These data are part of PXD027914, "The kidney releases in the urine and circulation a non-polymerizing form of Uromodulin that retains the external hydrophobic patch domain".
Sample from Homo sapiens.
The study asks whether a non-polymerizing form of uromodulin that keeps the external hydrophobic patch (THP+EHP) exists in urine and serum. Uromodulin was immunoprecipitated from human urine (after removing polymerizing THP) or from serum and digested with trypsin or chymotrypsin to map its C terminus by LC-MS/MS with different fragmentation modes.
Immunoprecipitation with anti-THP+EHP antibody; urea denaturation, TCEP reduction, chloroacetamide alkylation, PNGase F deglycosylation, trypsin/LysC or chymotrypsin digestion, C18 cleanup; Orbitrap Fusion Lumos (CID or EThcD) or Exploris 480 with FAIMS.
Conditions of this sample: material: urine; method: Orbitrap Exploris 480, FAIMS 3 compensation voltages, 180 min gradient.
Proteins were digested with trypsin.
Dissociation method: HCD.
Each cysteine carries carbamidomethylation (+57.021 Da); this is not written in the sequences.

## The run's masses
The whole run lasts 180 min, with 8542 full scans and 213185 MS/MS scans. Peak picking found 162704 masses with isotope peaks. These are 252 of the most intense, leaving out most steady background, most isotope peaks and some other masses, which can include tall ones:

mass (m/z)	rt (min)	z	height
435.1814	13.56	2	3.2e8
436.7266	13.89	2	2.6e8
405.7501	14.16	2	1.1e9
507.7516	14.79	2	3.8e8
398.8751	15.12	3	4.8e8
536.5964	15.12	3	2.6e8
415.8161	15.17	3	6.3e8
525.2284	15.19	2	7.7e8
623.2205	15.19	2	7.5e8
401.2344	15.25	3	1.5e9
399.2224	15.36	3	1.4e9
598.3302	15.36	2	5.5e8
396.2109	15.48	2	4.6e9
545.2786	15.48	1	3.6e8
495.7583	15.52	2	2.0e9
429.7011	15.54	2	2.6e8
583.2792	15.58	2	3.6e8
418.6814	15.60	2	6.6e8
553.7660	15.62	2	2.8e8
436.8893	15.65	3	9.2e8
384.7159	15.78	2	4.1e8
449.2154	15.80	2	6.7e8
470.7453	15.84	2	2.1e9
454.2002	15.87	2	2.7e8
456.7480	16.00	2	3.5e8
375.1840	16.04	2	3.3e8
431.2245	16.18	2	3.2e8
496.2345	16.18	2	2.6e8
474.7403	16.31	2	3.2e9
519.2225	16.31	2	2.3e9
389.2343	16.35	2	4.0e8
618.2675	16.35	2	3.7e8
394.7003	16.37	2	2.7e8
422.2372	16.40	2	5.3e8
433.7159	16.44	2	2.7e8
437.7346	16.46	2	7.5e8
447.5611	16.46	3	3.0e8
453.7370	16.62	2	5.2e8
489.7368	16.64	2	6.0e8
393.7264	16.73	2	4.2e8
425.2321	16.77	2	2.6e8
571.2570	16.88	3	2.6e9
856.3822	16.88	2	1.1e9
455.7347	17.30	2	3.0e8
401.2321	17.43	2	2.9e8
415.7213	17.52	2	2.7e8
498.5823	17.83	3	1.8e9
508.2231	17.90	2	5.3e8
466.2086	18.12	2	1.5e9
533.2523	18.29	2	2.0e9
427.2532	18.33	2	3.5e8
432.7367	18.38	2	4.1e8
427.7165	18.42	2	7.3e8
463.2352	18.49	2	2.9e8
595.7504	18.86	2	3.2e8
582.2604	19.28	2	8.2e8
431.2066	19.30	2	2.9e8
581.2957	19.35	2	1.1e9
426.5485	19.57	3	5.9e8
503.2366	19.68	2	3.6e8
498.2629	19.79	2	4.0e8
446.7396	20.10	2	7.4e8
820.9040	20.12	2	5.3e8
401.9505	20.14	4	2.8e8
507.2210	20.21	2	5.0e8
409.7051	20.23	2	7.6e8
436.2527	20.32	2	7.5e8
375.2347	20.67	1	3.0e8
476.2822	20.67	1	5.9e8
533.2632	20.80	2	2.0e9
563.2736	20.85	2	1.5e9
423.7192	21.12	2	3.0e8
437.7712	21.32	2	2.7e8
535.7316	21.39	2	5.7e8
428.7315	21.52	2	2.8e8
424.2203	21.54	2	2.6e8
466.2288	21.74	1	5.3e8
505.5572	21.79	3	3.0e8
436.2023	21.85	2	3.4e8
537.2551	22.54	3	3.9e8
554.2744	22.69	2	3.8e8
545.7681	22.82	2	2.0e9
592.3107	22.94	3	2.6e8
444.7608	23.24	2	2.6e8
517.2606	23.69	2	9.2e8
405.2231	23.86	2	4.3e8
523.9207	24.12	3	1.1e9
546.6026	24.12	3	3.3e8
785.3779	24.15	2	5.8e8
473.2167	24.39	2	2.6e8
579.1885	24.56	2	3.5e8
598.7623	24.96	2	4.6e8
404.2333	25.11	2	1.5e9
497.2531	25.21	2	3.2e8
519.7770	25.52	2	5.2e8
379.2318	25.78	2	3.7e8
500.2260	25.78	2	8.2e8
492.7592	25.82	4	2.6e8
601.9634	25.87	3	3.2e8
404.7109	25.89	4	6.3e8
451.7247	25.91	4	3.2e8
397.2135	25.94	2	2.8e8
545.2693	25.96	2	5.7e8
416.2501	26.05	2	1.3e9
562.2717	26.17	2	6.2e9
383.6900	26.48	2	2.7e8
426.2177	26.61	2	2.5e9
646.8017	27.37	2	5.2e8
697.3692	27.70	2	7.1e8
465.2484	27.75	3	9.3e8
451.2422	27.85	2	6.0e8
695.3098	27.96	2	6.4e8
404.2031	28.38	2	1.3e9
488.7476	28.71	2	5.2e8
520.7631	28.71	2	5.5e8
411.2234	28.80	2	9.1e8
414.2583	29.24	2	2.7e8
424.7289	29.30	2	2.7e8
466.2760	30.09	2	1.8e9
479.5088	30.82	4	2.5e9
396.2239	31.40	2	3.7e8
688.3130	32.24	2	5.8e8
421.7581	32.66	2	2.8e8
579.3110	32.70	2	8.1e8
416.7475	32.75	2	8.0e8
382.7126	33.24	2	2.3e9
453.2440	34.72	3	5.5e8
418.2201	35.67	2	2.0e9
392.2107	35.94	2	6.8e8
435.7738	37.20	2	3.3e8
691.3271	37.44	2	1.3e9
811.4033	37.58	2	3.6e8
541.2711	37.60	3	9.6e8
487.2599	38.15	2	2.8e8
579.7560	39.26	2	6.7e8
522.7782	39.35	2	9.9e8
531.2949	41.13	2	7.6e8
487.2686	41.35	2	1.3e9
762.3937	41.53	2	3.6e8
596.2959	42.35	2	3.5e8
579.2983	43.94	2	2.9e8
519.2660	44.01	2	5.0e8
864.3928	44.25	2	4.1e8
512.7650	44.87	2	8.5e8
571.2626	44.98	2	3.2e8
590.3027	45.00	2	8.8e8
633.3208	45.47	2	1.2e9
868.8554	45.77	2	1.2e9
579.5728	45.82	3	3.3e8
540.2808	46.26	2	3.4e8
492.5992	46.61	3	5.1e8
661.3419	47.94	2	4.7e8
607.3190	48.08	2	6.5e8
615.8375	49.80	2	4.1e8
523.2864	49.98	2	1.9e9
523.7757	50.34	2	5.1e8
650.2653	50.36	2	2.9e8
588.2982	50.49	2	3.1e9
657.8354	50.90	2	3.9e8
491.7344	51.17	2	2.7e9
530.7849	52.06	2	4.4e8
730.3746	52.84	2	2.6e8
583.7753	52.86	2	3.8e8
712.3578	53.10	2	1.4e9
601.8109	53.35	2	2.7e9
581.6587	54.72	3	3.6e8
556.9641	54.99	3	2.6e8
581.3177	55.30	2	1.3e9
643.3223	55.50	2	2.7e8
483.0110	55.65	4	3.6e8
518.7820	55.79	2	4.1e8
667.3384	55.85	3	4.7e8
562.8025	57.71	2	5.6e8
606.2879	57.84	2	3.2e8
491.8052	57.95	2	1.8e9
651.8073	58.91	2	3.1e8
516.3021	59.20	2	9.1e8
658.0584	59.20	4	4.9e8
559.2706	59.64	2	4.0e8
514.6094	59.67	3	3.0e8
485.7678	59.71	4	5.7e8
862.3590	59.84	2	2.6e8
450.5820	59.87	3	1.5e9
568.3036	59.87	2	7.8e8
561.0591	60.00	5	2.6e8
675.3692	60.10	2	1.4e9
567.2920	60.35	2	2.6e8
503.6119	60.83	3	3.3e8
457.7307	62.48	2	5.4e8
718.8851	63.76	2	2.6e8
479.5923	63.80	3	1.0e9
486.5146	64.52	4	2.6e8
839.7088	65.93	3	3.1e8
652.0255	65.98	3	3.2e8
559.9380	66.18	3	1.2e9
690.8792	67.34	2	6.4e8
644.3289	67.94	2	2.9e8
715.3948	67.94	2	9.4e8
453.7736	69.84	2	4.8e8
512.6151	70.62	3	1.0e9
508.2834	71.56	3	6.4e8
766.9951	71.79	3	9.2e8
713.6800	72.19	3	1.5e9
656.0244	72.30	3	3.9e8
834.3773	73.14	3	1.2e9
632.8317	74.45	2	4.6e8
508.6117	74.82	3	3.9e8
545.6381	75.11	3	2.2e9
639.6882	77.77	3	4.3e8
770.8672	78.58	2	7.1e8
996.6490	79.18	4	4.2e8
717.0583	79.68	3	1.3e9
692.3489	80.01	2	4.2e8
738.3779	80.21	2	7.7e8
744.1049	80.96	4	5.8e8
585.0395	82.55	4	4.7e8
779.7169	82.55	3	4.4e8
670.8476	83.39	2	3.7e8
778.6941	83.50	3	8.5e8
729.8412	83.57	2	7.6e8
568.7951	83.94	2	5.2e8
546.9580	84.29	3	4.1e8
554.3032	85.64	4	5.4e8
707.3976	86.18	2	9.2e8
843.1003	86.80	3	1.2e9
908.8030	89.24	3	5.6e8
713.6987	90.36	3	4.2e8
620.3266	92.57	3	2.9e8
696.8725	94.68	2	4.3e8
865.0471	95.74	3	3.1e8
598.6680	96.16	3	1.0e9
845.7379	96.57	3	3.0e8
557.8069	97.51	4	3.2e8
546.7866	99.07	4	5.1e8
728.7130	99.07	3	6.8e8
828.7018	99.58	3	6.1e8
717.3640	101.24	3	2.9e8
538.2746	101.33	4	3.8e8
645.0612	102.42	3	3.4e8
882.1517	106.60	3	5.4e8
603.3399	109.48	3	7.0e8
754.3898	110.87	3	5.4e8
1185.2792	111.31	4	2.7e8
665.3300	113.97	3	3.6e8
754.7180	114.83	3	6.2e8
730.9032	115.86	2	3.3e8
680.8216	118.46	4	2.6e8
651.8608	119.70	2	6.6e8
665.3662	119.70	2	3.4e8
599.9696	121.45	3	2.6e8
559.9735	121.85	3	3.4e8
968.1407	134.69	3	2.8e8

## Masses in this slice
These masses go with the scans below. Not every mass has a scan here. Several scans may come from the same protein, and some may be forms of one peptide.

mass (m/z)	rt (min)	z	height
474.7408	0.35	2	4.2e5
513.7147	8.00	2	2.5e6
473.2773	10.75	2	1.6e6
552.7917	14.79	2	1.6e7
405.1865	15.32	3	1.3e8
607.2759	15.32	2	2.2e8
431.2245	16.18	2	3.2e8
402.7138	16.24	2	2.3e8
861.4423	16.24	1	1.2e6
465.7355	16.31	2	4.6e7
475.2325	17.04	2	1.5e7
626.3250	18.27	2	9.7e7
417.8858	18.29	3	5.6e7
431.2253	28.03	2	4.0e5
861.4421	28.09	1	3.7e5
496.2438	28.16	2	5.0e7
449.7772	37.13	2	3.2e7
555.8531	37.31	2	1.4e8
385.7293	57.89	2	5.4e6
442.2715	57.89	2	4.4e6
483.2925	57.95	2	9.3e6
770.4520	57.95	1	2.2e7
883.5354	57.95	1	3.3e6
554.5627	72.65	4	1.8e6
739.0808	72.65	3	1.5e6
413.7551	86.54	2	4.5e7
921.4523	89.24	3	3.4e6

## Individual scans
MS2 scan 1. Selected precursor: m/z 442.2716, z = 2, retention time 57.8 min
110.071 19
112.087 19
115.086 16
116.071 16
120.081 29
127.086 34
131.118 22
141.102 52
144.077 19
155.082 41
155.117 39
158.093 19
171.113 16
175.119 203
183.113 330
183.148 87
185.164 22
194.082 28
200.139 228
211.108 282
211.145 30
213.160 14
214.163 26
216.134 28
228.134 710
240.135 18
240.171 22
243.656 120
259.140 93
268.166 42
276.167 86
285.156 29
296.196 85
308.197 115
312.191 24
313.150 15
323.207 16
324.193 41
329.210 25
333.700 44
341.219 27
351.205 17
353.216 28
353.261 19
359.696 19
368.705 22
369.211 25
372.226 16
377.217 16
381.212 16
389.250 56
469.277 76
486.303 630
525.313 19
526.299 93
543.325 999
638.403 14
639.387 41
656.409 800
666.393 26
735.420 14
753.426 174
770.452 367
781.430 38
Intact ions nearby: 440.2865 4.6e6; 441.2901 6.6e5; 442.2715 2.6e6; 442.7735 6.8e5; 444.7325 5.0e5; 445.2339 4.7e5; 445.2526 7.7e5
Fragment ions:
112.087  immonium R-NH3
127.086  GP-CO internal
155.082  GP internal
158.093  y1-NH3
171.113  LG internal
175.119  y1
183.148  PI-CO internal
200.139  a2
211.108  b2-NH3
211.145  PI internal
228.134  b2
243.656  y4++
259.140  y2-NH3
268.166  LGP internal
276.167  y2
285.156  NLG internal
312.191  PIT internal
323.207  b3-H2O
324.193  b3-NH3
341.219  b3
369.211  GPIT internal
372.226  y3-NH3
377.217  y7-NH3++
381.212  b4-NH3
389.250  y3
469.277  y4-NH3
486.303  y4
525.313  y5-H2O
526.299  y5-NH3
543.325  y5
638.403  y6-H2O
639.387  y6-NH3
656.409  y6
753.426  y7-NH3
770.452  y7
Candidate sequences:
- LNLGPITR (99%)
Protein: Uromodulin (UMOD, P07911)

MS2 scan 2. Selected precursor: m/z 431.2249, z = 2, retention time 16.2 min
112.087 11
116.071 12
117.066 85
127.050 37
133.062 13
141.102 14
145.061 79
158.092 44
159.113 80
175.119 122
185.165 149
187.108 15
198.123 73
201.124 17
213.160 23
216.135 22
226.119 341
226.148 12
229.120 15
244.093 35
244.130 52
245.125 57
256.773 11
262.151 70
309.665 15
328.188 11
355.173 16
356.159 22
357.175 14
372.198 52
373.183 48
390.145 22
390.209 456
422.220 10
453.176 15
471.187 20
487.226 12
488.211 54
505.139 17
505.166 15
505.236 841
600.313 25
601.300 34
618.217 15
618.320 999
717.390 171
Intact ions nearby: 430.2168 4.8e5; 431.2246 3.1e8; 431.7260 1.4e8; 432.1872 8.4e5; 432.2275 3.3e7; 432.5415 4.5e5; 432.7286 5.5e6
Fragment ions:
112.087  immonium R-NH3
117.066  a2
127.050  b2-H2O
145.061  b2
158.092  y1-NH3
159.113  SV-CO internal
175.119  y1
185.165  VI-CO internal
187.108  SV internal
201.124  ID-CO internal
213.160  VI internal
216.135  a3
226.119  b3-H2O
229.120  ID internal
244.093  DQ internal
244.130  b3
245.125  y2-NH3
262.151  y2
309.665  y5++
328.188  VID internal
357.175  IDQ internal
372.198  y3-H2O
373.183  y3-NH3
390.209  y3
422.220  prec-H2O++
487.226  y4-H2O
488.211  y4-NH3
505.236  y4
600.313  y5-H2O
618.320  y5
717.390  y6
Candidate sequences:
- GSVIDQSR (99%)
Protein: Uromodulin (UMOD, P07911)

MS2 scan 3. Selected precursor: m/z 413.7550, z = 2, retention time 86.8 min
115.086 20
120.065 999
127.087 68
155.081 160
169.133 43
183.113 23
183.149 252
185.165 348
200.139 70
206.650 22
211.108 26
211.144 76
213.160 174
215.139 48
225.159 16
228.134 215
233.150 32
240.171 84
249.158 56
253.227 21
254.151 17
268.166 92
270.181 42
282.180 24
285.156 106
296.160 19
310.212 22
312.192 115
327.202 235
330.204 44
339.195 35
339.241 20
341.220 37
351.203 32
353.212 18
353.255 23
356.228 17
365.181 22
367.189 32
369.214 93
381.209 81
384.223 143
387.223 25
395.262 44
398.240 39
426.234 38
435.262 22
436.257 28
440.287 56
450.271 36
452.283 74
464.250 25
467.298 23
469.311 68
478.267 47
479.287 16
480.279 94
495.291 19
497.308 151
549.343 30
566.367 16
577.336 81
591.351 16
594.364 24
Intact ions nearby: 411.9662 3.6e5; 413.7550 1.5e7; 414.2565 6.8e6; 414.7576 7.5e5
Fragment ions:
120.065  y1
127.087  GP-CO internal
155.081  GP internal
183.149  PI-CO internal
185.165  a2
200.139  LN-CO internal
211.144  PI internal
213.160  b2
215.139  y2-H2O
228.134  LN internal
233.150  y2
268.166  LGP internal
285.156  NLG internal
312.192  y3-H2O
327.202  b3
330.204  y3
341.220  LNL internal
369.214  y4-H2O
387.223  y4
398.240  LNLG internal
440.287  b4
469.311  a5
480.279  b5-NH3
497.308  b5
566.367  a6
577.336  b6-NH3
594.364  b6
Candidate sequences:
- VLNLGPIT (99%)
Protein: Uromodulin (UMOD, P07911)

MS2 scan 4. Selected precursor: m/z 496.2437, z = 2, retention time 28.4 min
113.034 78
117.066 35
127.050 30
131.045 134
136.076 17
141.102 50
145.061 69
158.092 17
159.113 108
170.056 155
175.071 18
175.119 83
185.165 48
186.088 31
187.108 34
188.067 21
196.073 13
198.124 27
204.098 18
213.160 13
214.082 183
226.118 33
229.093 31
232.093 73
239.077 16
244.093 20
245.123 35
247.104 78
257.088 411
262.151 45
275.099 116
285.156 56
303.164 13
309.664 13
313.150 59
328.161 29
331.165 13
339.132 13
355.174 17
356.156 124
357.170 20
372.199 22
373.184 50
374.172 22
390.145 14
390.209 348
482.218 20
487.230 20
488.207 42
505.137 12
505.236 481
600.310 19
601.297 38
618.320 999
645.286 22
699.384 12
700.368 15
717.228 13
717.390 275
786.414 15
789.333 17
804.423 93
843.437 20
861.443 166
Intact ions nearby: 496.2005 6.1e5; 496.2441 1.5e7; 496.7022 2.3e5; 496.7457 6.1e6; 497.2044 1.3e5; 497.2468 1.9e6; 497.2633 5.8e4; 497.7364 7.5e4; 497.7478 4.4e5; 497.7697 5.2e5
Compared with scan 2, this peptide measures about 130.04 Da heavier. The peaks in common include that scan's y1, y2, y3, y4, y5, y5++ and y6. Shifted by that mass: scan 2's b2 to 275.099 (b3 here), b3 to 374.172 (b4 here).
Fragment ions:
117.066  GS-CO internal
127.050  GS-H2O internal
131.045  b1
145.061  GS internal
158.092  y1-NH3
159.113  SV-CO internal
170.056  b2-H2O
175.119  y1
185.165  VI-CO internal
187.108  SV internal
188.067  b2
213.160  VI internal
244.093  DQ internal
245.123  y2-NH3
247.104  a3
257.088  b3-H2O
262.151  y2
275.099  b3
309.664  y5++
356.156  b4-H2O
372.199  y3-H2O
373.184  y3-NH3
374.172  b4
390.209  y3
488.207  y4-NH3
505.236  y4
600.310  y5-H2O
601.297  y5-NH3
618.320  y5
699.384  y6-H2O
700.368  y6-NH3
717.390  y6
786.414  y7-H2O
804.423  y7
843.437  y8-H2O
861.443  y8
Candidate sequences:
- [Carbamyl]-SGSVIDQSR (90%)
Protein: Uromodulin (UMOD, P07911)

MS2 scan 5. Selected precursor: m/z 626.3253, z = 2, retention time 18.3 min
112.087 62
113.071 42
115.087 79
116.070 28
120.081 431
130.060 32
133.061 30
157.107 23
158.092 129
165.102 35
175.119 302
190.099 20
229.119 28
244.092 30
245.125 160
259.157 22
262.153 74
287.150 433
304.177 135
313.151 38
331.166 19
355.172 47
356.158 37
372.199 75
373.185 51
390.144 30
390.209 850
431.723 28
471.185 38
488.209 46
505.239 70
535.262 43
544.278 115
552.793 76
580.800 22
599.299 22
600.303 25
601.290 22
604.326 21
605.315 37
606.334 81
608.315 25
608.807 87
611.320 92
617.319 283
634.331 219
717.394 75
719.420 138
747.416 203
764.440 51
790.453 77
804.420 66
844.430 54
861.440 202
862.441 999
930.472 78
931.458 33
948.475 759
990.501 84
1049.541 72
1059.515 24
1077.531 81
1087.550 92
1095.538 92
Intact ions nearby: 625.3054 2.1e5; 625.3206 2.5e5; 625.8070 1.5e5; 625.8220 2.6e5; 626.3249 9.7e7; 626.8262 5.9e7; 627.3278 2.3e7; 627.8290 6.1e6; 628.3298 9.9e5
Relative to scan 2, the neutral mass is about 390.20 Da heavier. Recurring here: scan 2's y1, y2, y3, y4 and y6. Moved by the same mass: scan 2's b2 to 535.262 (b5 here), b3 to 634.331 (b6 here).
Fragment ions:
112.087  immonium R-NH3
120.081  immonium F
157.107  y1-H2O
158.092  y1-NH3
175.119  y1
229.119  ID internal
244.092  DQ internal
245.125  y2-NH3
262.153  y2
287.150  b2-NH3
304.177  b2
372.199  y3-H2O
373.185  y3-NH3
390.209  y3
431.723  b8++
488.209  y4-NH3
505.239  y4
535.262  b5
544.278  y10-NH3++
552.793  y10++
601.290  y5-NH3
606.334  a6
617.319  prec-H2O++
634.331  b6
717.394  y6
719.420  a7
747.416  b7
804.420  y7
844.430  b8-H2O
861.440  y8
862.441  b8
930.472  y9-H2O
948.475  y9
990.501  b9
1049.541  a10
1059.515  b10-H2O
1077.531  b10
1087.550  y10-NH3
Candidate sequences:
- FRSGSVIDQSR (99%)
Protein: Uromodulin (UMOD, P07911)

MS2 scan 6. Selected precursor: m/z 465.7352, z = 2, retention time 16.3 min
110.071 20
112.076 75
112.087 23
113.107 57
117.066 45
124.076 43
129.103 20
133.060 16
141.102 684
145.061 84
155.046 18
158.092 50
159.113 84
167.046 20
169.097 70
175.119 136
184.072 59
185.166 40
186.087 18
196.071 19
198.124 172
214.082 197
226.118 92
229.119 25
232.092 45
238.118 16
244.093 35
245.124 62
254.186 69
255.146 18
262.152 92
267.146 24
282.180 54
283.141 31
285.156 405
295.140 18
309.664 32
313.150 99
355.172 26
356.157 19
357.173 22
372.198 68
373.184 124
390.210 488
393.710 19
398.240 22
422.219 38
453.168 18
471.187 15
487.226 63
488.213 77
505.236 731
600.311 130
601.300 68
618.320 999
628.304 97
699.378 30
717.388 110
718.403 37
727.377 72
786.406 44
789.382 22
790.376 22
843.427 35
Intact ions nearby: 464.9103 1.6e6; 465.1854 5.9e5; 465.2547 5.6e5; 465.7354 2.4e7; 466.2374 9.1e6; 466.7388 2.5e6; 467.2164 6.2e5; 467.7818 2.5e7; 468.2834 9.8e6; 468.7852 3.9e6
Compared with scan 4, this peptide measures about 61.02 Da lighter. Shared peaks include that scan's y1, y2, y3, y4, y5, y5++ and y6. Shifted by that mass: scan 4's b3 to 214.082, b4 to 313.150.
Fragment ions:
112.087  immonium R-NH3
117.066  a2
141.102  S[Dehydrated]V-CO internal
145.061  b2
158.092  y1-NH3
169.097  S[Dehydrated]V internal
175.119  y1
186.087  a3
196.071  b3-H2O
214.082  b3
226.118  GS[Dehydrated]V internal
229.119  ID internal
244.093  DQ internal
245.124  y2-NH3
262.152  y2
282.180  S[Dehydrated]VI internal
285.156  a4
295.140  b4-H2O
309.664  y5++
313.150  b4
372.198  y3-H2O
373.184  y3-NH3
390.210  y3
393.710  y7++
422.219  y8++
487.226  y4-H2O
488.213  y4-NH3
505.236  y4
600.311  y5-H2O
601.300  y5-NH3
618.320  y5
699.378  y6-H2O
717.388  y6
786.406  y7
843.427  y8
Candidate sequences:
- SGS[Dehydrated]VIDQSR (90%)
Protein: Uromodulin (UMOD, P07911)

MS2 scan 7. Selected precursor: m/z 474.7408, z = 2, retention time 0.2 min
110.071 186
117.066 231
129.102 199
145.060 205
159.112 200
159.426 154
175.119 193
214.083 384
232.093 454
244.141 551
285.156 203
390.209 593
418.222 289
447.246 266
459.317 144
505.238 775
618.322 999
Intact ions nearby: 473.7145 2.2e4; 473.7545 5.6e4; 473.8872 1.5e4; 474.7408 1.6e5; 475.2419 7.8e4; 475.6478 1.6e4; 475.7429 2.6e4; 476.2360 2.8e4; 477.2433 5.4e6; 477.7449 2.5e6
Relative to scan 6, this peptide measures about 18.01 Da heavier. The peaks in common include scan 6's b2, y1, y3, y4 and y5. Shifted by that mass: scan 6's b3 to 232.093.
Fragment ions:
117.066  a2
145.060  b2
175.119  y1
214.083  b3-H2O
232.093  b3
244.141  y2-H2O
390.209  y3
505.238  y4
618.322  y5
Candidate sequences:
- SGSVIDQSR (99%)
Protein: Uromodulin (UMOD, P07911)

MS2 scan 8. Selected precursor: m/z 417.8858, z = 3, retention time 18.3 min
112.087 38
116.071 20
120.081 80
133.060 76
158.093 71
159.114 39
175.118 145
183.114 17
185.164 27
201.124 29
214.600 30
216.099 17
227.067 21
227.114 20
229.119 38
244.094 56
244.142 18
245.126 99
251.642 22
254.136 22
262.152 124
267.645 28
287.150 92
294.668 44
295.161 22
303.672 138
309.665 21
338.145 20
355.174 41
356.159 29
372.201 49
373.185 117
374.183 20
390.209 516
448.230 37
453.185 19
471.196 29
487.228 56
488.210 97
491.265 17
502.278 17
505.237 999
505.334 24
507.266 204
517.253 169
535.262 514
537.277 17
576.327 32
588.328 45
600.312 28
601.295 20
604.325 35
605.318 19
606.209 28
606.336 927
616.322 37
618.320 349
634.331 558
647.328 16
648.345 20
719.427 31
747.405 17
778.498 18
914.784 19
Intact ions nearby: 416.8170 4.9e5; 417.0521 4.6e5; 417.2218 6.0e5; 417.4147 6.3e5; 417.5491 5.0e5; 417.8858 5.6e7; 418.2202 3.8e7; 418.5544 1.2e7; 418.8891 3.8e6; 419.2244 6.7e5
Same neutral mass as scan 5, in a different charge state and at about the same time. Recurring here: scan 5's b5, b6, y1, y2, y3 and y4.
Fragment ions:
112.087  immonium R-NH3
120.081  immonium F
158.093  y1-NH3
175.118  y1
201.124  ID-CO internal
216.099  QS internal
229.119  ID internal
244.094  DQ internal
244.142  y2-H2O
245.126  y2-NH3
262.152  y2
287.150  b2-NH3
309.665  y5++
372.201  y3-H2O
373.185  y3-NH3
374.183  b3-NH3
390.209  y3
448.230  b4
487.228  y4-H2O
488.210  y4-NH3
505.237  y4
507.266  a5
517.253  b5-H2O
535.262  b5
600.312  y5-H2O
601.295  y5-NH3
606.336  a6
616.322  b6-H2O
618.320  y5
634.331  b6
Candidate sequences:
- FRSGSVIDQSR (99%)
Protein: Uromodulin (UMOD, P07911)

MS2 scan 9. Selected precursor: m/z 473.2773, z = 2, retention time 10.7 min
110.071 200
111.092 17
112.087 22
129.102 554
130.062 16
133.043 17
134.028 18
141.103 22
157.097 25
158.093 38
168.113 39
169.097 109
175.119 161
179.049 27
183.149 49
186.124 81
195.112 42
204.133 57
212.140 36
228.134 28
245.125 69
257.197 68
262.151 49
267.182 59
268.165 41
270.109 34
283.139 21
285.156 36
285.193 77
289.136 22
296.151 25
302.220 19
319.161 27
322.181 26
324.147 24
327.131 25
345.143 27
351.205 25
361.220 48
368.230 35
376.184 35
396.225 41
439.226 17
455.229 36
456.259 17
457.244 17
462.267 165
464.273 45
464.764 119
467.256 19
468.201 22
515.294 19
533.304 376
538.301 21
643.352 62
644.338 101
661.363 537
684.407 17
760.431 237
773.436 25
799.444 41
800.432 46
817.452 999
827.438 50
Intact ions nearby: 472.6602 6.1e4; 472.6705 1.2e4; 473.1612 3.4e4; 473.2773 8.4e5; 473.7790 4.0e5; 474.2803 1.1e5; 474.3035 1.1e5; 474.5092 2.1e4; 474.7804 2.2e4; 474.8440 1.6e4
Fragment ions:
112.087  immonium R-NH3
129.102  GV-CO internal
157.097  GV internal
158.093  y1-NH3
168.113  b2-H2O
169.097  b2-NH3
175.119  y1
186.124  b2
228.134  VQ internal
245.125  y2-NH3
257.197  a3
262.151  y2
267.182  b3-H2O
268.165  b3-NH3
285.156  GVQ internal
285.193  b3
322.181  y6-H2O++
361.220  y3
396.225  b4-NH3
462.267  y4
464.273  prec-H2O++
464.764  prec-NH3++
467.256  b5-NH3
515.294  y5-H2O
533.304  y5
643.352  y6-H2O
644.338  y6-NH3
661.363  y6
684.407  b7
760.431  y7
799.444  y8-H2O
800.432  y8-NH3
817.452  y8
Candidate sequences:
- KGVQATVSR (99%)
Protein: Uromodulin (UMOD, P07911)

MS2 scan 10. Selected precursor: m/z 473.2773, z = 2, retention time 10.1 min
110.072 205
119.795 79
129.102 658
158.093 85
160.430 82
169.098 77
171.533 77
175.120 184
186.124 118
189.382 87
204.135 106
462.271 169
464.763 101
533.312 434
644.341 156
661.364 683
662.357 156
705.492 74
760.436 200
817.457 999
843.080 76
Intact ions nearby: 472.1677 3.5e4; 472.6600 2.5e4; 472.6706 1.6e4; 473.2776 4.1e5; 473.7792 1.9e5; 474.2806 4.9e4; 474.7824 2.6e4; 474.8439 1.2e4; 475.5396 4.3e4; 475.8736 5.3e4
The same precursor as scan 9. Shared peaks include scan 9's b2, y1, y4, y5, y6, y7 and y8.
Fragment ions:
158.093  y1-NH3
169.098  b2-NH3
175.120  y1
186.124  b2
462.271  y4
464.763  prec-NH3++
533.312  y5
644.341  y6-NH3
661.364  y6
760.436  y7
817.457  y8
Candidate sequences:
- KGVQATVSR (99%)
Protein: Uromodulin (UMOD, P07911)

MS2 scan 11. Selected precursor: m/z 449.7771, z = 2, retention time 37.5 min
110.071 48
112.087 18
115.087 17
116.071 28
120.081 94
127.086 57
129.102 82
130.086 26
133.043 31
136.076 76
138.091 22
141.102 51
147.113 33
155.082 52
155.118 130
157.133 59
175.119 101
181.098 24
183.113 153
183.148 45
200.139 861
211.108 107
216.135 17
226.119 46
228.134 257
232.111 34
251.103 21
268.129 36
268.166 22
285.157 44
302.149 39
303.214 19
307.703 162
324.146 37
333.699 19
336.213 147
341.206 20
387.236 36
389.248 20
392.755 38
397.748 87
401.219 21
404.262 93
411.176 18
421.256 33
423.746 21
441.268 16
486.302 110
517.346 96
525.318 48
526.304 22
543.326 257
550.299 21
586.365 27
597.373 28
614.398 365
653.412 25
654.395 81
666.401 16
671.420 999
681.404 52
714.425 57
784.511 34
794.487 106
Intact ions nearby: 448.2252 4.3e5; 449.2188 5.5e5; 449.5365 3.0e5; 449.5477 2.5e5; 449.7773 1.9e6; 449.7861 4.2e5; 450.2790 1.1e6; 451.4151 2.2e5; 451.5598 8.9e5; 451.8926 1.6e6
Fragment ions:
112.087  immonium R-NH3
127.086  GP-CO internal
129.102  y1-H2O
130.086  y1-NH3
147.113  y1
155.082  GP internal
200.139  a2
211.108  b2-NH3
228.134  b2
268.129  b3-NH3
268.166  LGP internal
285.157  b3
303.214  y2
307.703  y5++
336.213  y6++
387.236  y3-NH3
392.755  y7++
404.262  y3
441.268  prec-NH3++
517.346  y4
597.373  y5-NH3
614.398  y5
653.412  y6-H2O
654.395  y6-NH3
671.420  y6
784.511  y7
Candidate sequences:
- NLGPITRK (99%)
Protein: Uromodulin (UMOD, P07911)

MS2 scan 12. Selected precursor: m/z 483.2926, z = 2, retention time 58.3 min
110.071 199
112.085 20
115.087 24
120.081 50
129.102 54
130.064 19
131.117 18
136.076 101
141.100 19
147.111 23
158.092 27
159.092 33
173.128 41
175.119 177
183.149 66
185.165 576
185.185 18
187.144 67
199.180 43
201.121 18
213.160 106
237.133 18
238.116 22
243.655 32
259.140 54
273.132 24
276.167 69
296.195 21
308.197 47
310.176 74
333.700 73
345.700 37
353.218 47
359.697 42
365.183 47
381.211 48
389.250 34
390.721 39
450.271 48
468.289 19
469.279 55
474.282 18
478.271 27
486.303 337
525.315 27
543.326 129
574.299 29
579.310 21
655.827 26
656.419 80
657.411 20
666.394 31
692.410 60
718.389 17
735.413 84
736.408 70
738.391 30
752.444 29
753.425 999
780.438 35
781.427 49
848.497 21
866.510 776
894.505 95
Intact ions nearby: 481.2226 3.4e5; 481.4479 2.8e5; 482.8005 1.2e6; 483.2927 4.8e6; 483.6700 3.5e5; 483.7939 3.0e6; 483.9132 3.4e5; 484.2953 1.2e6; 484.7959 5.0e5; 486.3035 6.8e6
Compared with scan 1, the neutral mass is about 82.04 Da heavier. Shared peaks include that scan's y1, y2, y3, y4, y4++ and y5. Moved by the same mass: scan 1's b2 to 310.176 (b3 here).
Fragment ions:
112.085  immonium R-NH3
158.092  y1-NH3
175.119  y1
185.165  a2
213.160  b2
243.655  y4++
259.140  y2-NH3
276.167  y2
310.176  b3
365.183  N[Ammonia-loss]LGP internal
381.211  LN[Ammonia-loss]LG internal
389.250  y3
468.289  y4-H2O
469.279  y4-NH3
486.303  y4
525.315  y5-H2O
543.326  y5
735.413  y7-H2O
753.425  y7
848.497  y8-H2O
866.510  y8
Candidate sequences:
- VLN[Ammonia-loss]LGPITR (75%)
Protein: Uromodulin (UMOD, P07911), if the peptide is right

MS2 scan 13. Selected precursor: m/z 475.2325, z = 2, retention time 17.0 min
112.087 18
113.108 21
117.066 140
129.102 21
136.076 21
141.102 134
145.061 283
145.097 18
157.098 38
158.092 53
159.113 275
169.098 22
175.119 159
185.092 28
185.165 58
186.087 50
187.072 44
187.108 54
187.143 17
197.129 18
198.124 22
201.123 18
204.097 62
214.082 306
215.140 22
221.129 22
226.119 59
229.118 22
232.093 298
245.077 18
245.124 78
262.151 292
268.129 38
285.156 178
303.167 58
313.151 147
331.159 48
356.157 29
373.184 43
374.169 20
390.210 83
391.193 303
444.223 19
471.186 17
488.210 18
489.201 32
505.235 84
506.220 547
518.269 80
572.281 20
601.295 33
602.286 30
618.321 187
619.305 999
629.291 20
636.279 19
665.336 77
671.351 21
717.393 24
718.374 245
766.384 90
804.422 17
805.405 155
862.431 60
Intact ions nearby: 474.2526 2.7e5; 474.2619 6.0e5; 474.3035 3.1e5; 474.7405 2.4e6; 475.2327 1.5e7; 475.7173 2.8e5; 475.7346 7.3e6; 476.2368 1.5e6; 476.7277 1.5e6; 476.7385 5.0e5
Against scan 7, this peptide measures about 0.98 Da heavier. Recurring here: that scan's b2, b3 and y1. Shifted by that mass: scan 7's y3 to 391.193, y4 to 506.220, y5 to 619.305.
Fragment ions:
112.087  immonium R-NH3
117.066  a2
145.061  b2
158.092  y1-NH3
159.113  SV-CO internal
169.098  SV-H2O internal
175.119  y1
187.108  SV internal
201.123  ID-CO internal
204.097  a3
214.082  b3-H2O
229.118  ID internal
232.093  b3
245.077  DQ[Deamidated] internal
245.124  y2-NH3
262.151  y2
303.167  a4
313.151  b4-H2O
331.159  b4
373.184  y3-H2O
374.169  y3-NH3
391.193  y3
488.210  y4-H2O
506.220  y4
601.295  y5-H2O
619.305  y5
718.374  y6
805.405  y7
862.431  y8
Candidate sequences:
- SGSVIDQ[Deamidated]SR (98%)
Protein: Uromodulin (UMOD, P07911)

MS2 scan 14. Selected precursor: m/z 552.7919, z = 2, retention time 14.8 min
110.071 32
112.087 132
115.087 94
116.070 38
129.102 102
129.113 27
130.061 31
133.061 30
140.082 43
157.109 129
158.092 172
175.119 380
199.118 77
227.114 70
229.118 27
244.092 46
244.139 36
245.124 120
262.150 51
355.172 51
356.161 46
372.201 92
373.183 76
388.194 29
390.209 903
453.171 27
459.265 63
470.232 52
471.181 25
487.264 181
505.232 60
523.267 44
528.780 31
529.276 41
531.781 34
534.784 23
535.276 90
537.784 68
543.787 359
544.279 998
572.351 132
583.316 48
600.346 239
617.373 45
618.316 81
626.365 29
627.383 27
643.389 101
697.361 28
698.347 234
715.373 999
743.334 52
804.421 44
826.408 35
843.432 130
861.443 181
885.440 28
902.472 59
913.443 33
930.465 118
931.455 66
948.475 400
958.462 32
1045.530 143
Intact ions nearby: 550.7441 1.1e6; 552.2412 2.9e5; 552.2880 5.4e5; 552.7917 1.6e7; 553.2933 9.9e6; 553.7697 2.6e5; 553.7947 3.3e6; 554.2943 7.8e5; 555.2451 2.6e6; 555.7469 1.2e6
Against scan 8, the neutral mass is about 147.07 Da lighter. The peaks in common include scan 8's y1, y2, y3, y4 and y5. Shifted by that mass: scan 8's b5 to 388.194 (b4 here), b6 to 487.264 (b5 here).
Fragment ions:
112.087  immonium R-NH3
129.113  a1
157.109  y1-H2O
158.092  y1-NH3
175.119  y1
227.114  b2-NH3
229.118  ID internal
244.092  DQ internal
244.139  b2
245.124  y2-NH3
262.150  y2
372.201  y3-H2O
373.183  y3-NH3
388.194  b4
390.209  y3
459.265  a5
470.232  b5-NH3
487.264  b5
505.232  y4
543.787  prec-H2O++
544.279  prec-NH3++
572.351  a6
583.316  b6-NH3
600.346  b6
618.316  y5
697.361  b7-H2O
698.347  b7-NH3
715.373  b7
804.421  y7
826.408  b8-NH3
843.432  b8
861.443  y8
902.472  a9
913.443  b9-NH3
930.465  b9
931.455  y9-NH3
948.475  y9
Candidate sequences:
- RSGSVIDQSR (99%)
Protein: Uromodulin (UMOD, P07911)

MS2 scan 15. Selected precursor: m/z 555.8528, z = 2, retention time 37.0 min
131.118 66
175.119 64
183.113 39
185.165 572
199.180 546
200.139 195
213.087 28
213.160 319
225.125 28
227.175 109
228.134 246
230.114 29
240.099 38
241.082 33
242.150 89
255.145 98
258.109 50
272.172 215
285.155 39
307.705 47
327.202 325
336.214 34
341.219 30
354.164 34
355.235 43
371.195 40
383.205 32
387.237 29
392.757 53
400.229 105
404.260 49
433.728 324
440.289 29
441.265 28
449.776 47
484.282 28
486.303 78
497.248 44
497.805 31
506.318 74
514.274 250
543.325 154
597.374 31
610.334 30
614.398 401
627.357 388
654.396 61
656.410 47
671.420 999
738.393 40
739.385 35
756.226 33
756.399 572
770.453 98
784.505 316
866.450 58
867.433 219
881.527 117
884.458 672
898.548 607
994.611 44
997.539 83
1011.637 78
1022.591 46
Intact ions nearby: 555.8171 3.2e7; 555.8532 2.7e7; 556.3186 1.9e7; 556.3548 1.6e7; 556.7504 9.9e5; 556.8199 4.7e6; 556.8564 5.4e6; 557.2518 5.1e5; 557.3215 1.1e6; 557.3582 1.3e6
Relative to scan 11, the neutral mass is about 212.15 Da heavier. Shared peaks include that scan's y3, y5, y5++, y6, y6++, y7 and y7++. Shifted by that mass: that scan's b2 to 440.289 (b4 here).
Fragment ions:
185.165  a2
200.139  LN-CO internal
213.160  b2
228.134  LN internal
285.155  NLG internal
307.705  y5++
327.202  b3
336.214  y6++
341.219  LNL internal
387.237  y3-NH3
392.757  y7++
404.260  y3
440.289  b4
441.265  y8-NH3++
449.776  y8++
497.805  y9-NH3++
506.318  y9++
597.374  y5-NH3
614.398  y5
654.396  y6-NH3
671.420  y6
784.505  y7
881.527  y8-NH3
898.548  y8
994.611  y9-NH3
1011.637  y9
Candidate sequences:
- VLNLGPITRK (99%)
Protein: Uromodulin (UMOD, P07911)

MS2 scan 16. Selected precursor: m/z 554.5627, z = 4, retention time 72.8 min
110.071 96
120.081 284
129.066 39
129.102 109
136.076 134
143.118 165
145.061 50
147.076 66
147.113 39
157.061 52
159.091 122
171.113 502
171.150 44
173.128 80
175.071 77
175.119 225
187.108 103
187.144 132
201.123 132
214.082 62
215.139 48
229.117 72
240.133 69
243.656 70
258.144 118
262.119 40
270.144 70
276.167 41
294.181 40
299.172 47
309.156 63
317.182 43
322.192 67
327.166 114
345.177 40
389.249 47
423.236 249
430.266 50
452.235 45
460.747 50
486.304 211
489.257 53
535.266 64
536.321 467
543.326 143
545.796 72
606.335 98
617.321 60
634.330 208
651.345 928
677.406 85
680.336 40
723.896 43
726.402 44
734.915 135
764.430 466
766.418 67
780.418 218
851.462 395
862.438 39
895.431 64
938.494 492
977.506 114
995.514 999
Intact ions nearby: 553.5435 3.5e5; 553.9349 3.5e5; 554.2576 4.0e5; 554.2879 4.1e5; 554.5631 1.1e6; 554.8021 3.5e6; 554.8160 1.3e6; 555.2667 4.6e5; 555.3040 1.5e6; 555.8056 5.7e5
Relative to scan 5, the neutral mass is about 963.59 Da heavier. Recurring here: scan 5's b5, b6, b8 and y1.
Fragment ions:
120.081  immonium F
175.119  y1
243.656  y4++
276.167  y2
309.156  b6-NH3++
389.249  y3
486.304  y4
535.266  b5
543.326  y5
606.335  a6
617.321  b11++
634.330  b6
677.406  y12++
726.402  y13-NH3++
734.915  y13++
780.418  b14++
862.438  b8
Candidate sequences:
- FRSGSVIDQSRVLNLGPITR (99%)
Protein: Uromodulin (UMOD, P07911)

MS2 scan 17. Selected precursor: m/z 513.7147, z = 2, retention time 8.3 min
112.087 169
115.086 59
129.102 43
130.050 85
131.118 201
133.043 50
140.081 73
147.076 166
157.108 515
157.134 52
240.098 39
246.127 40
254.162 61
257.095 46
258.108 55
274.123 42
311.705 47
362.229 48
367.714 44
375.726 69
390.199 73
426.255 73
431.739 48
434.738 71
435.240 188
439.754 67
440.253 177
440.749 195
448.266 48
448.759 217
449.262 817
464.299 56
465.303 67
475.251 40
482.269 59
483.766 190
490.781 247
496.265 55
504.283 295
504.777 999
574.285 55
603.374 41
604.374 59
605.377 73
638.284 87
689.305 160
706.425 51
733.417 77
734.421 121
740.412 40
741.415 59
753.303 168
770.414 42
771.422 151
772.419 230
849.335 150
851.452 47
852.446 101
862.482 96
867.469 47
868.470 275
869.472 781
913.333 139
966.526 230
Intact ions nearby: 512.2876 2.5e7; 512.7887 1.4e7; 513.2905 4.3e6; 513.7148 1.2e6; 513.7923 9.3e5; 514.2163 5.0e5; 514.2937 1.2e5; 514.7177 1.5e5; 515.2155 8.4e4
Fragment ions:
129.102  y1-H2O
133.043  immonium C(cam)
246.127  a2
274.123  b2
390.199  y3
574.285  y5-CH4SO
638.284  y5
753.303  y6
913.333  y7
Candidate sequences:
- LCDTM[Oxidation]NEK (70%)
Protein: Uromodulin (UMOD, P07911), if the peptide is right

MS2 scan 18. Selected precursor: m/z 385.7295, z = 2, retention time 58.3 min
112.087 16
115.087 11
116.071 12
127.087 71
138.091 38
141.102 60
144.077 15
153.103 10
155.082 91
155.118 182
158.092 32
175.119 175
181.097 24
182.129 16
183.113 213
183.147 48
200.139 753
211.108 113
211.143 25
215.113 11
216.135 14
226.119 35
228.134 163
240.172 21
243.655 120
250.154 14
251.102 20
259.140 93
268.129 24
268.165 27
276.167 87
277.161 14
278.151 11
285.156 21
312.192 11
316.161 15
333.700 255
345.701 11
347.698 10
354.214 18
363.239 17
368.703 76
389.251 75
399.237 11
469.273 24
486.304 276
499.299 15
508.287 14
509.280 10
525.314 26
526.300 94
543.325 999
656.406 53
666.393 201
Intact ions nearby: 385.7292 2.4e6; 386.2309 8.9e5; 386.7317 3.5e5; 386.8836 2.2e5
Relative to scan 1, this peptide measures about 113.08 Da lighter. The two peak together, so the shorter may have broken off the longer in the ion source. Recurring here: scan 1's y1, y2, y3, y4, y4++, y5 and y6. Shifted by that mass: that scan's b3 to 228.134 (b2 here).
Fragment ions:
112.087  immonium R-NH3
127.087  GP-CO internal
155.082  GP internal
158.092  y1-NH3
175.119  y1
200.139  a2
211.108  b2-NH3
211.143  PI internal
228.134  b2
243.655  y4++
259.140  y2-NH3
268.129  b3-NH3
268.165  LGP internal
276.167  y2
285.156  b3
312.192  PIT internal
389.251  y3
469.273  y4-NH3
486.304  y4
525.314  y5-H2O
526.300  y5-NH3
543.325  y5
656.406  y6
Candidate sequences:
- NLGPITR (99%)
Protein: Uromodulin (UMOD, P07911)

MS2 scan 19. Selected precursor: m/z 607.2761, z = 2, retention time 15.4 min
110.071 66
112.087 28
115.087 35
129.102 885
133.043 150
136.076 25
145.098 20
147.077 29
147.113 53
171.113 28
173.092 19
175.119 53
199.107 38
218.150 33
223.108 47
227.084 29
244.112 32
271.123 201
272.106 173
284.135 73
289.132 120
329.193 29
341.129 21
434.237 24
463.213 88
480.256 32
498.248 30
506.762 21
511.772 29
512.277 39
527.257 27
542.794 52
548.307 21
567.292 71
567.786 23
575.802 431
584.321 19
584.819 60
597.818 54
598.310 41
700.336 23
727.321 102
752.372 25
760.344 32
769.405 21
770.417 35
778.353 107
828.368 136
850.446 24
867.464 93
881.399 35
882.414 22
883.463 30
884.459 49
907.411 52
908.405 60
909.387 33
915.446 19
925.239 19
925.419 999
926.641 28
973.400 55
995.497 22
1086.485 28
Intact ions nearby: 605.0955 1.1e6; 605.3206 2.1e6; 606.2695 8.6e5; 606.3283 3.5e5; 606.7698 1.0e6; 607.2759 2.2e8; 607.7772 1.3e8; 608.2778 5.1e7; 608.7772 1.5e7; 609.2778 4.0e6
Fragment ions:
112.087  immonium R-NH3
133.043  a1
171.113  PT-CO internal
199.107  PT internal
271.123  b2-H2O
272.106  b2-NH3
289.132  b2
463.213  y8++
480.256  y4
527.257  y9++
567.292  y5
727.321  y6
828.368  y7
907.411  y8-H2O
925.419  y8
Candidate sequences:
- CKPTCSGTRF (99%)
Protein: Uromodulin (UMOD, P07911)

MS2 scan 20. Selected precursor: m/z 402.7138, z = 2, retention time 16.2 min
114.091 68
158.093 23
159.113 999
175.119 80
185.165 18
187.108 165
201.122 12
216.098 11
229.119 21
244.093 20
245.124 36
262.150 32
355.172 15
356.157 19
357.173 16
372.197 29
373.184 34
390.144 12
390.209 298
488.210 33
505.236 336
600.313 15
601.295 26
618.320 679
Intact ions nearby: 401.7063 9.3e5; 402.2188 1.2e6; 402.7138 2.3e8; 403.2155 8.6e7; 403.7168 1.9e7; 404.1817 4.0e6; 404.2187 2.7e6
Relative to scan 2, this peptide measures about 57.02 Da lighter. Shared peaks include scan 2's y1, y2, y3, y4 and y5. Moved by the same mass: scan 2's b3 to 187.108 (b2 here).
Fragment ions:
158.093  y1-NH3
159.113  a2
175.119  y1
187.108  b2
201.122  ID-CO internal
216.098  QS internal
229.119  ID internal
244.093  DQ internal
245.124  y2-NH3
262.150  y2
372.197  y3-H2O
373.184  y3-NH3
390.209  y3
488.210  y4-NH3
505.236  y4
600.313  y5-H2O
601.295  y5-NH3
618.320  y5
Candidate sequences:
- SVIDQSR (99%)
Protein: Uromodulin (UMOD, P07911)

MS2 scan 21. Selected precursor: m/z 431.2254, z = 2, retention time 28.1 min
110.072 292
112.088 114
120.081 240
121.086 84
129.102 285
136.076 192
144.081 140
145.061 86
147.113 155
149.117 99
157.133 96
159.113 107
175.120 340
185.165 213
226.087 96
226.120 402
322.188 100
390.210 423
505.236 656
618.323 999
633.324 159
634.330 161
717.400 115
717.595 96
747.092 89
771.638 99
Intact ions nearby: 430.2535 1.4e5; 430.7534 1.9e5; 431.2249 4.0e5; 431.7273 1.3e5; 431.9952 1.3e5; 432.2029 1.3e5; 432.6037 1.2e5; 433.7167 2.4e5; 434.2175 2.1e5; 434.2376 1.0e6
The same precursor as scan 2, but 12 min later. Shared peaks include scan 2's b2, y1, y3, y4, y5 and y6.
Fragment ions:
112.088  immonium R-NH3
145.061  b2
175.120  y1
226.120  b3-H2O
390.210  y3
505.236  y4
618.323  y5
717.400  y6
Candidate sequences:
- GSVIDQSR (99%)
Protein: Uromodulin (UMOD, P07911)

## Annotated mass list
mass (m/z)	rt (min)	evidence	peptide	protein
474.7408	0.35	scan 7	SGSVIDQSR	UMOD
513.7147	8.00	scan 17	LCDTM[Oxidation]NEK (uncertain)	UMOD, if the peptide is right
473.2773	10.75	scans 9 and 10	KGVQATVSR	UMOD
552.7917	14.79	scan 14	RSGSVIDQSR	UMOD
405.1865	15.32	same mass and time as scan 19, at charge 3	CKPTCSGTRF	UMOD
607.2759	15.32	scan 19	CKPTCSGTRF	UMOD
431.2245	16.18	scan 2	GSVIDQSR	UMOD
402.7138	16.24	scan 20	SVIDQSR	UMOD
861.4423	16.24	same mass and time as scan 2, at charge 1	GSVIDQSR	UMOD
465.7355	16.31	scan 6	SGS[Dehydrated]VIDQSR	UMOD
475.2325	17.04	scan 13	SGSVIDQ[Deamidated]SR	UMOD
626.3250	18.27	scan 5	FRSGSVIDQSR	UMOD
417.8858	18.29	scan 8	FRSGSVIDQSR	UMOD
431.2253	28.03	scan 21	GSVIDQSR	UMOD
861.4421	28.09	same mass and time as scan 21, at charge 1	GSVIDQSR	UMOD
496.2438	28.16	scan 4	[Carbamyl]-SGSVIDQSR	UMOD
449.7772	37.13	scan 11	NLGPITRK	UMOD
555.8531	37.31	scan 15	VLNLGPITRK	UMOD
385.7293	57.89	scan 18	NLGPITR	UMOD
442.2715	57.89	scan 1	LNLGPITR	UMOD
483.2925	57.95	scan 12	VLN[Ammonia-loss]LGPITR (uncertain)	UMOD, if the peptide is right
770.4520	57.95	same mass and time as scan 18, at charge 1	NLGPITR	UMOD
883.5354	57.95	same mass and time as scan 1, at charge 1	LNLGPITR	UMOD
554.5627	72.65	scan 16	FRSGSVIDQSRVLNLGPITR	UMOD
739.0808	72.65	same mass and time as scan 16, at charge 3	FRSGSVIDQSRVLNLGPITR	UMOD
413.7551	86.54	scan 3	VLNLGPIT	UMOD
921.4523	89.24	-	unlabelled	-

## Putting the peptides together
- Scans 1, 2, 3, 4, 5, 6, 7, 8, 9, 10, 11, 13, 14, 15, 16, 18, 19, 20 and 21: 13 peptides of Uromodulin (UMOD, P07911). These scans cover residues 578-615 of its 640 residues. Scans 12 and 17 may belong here too.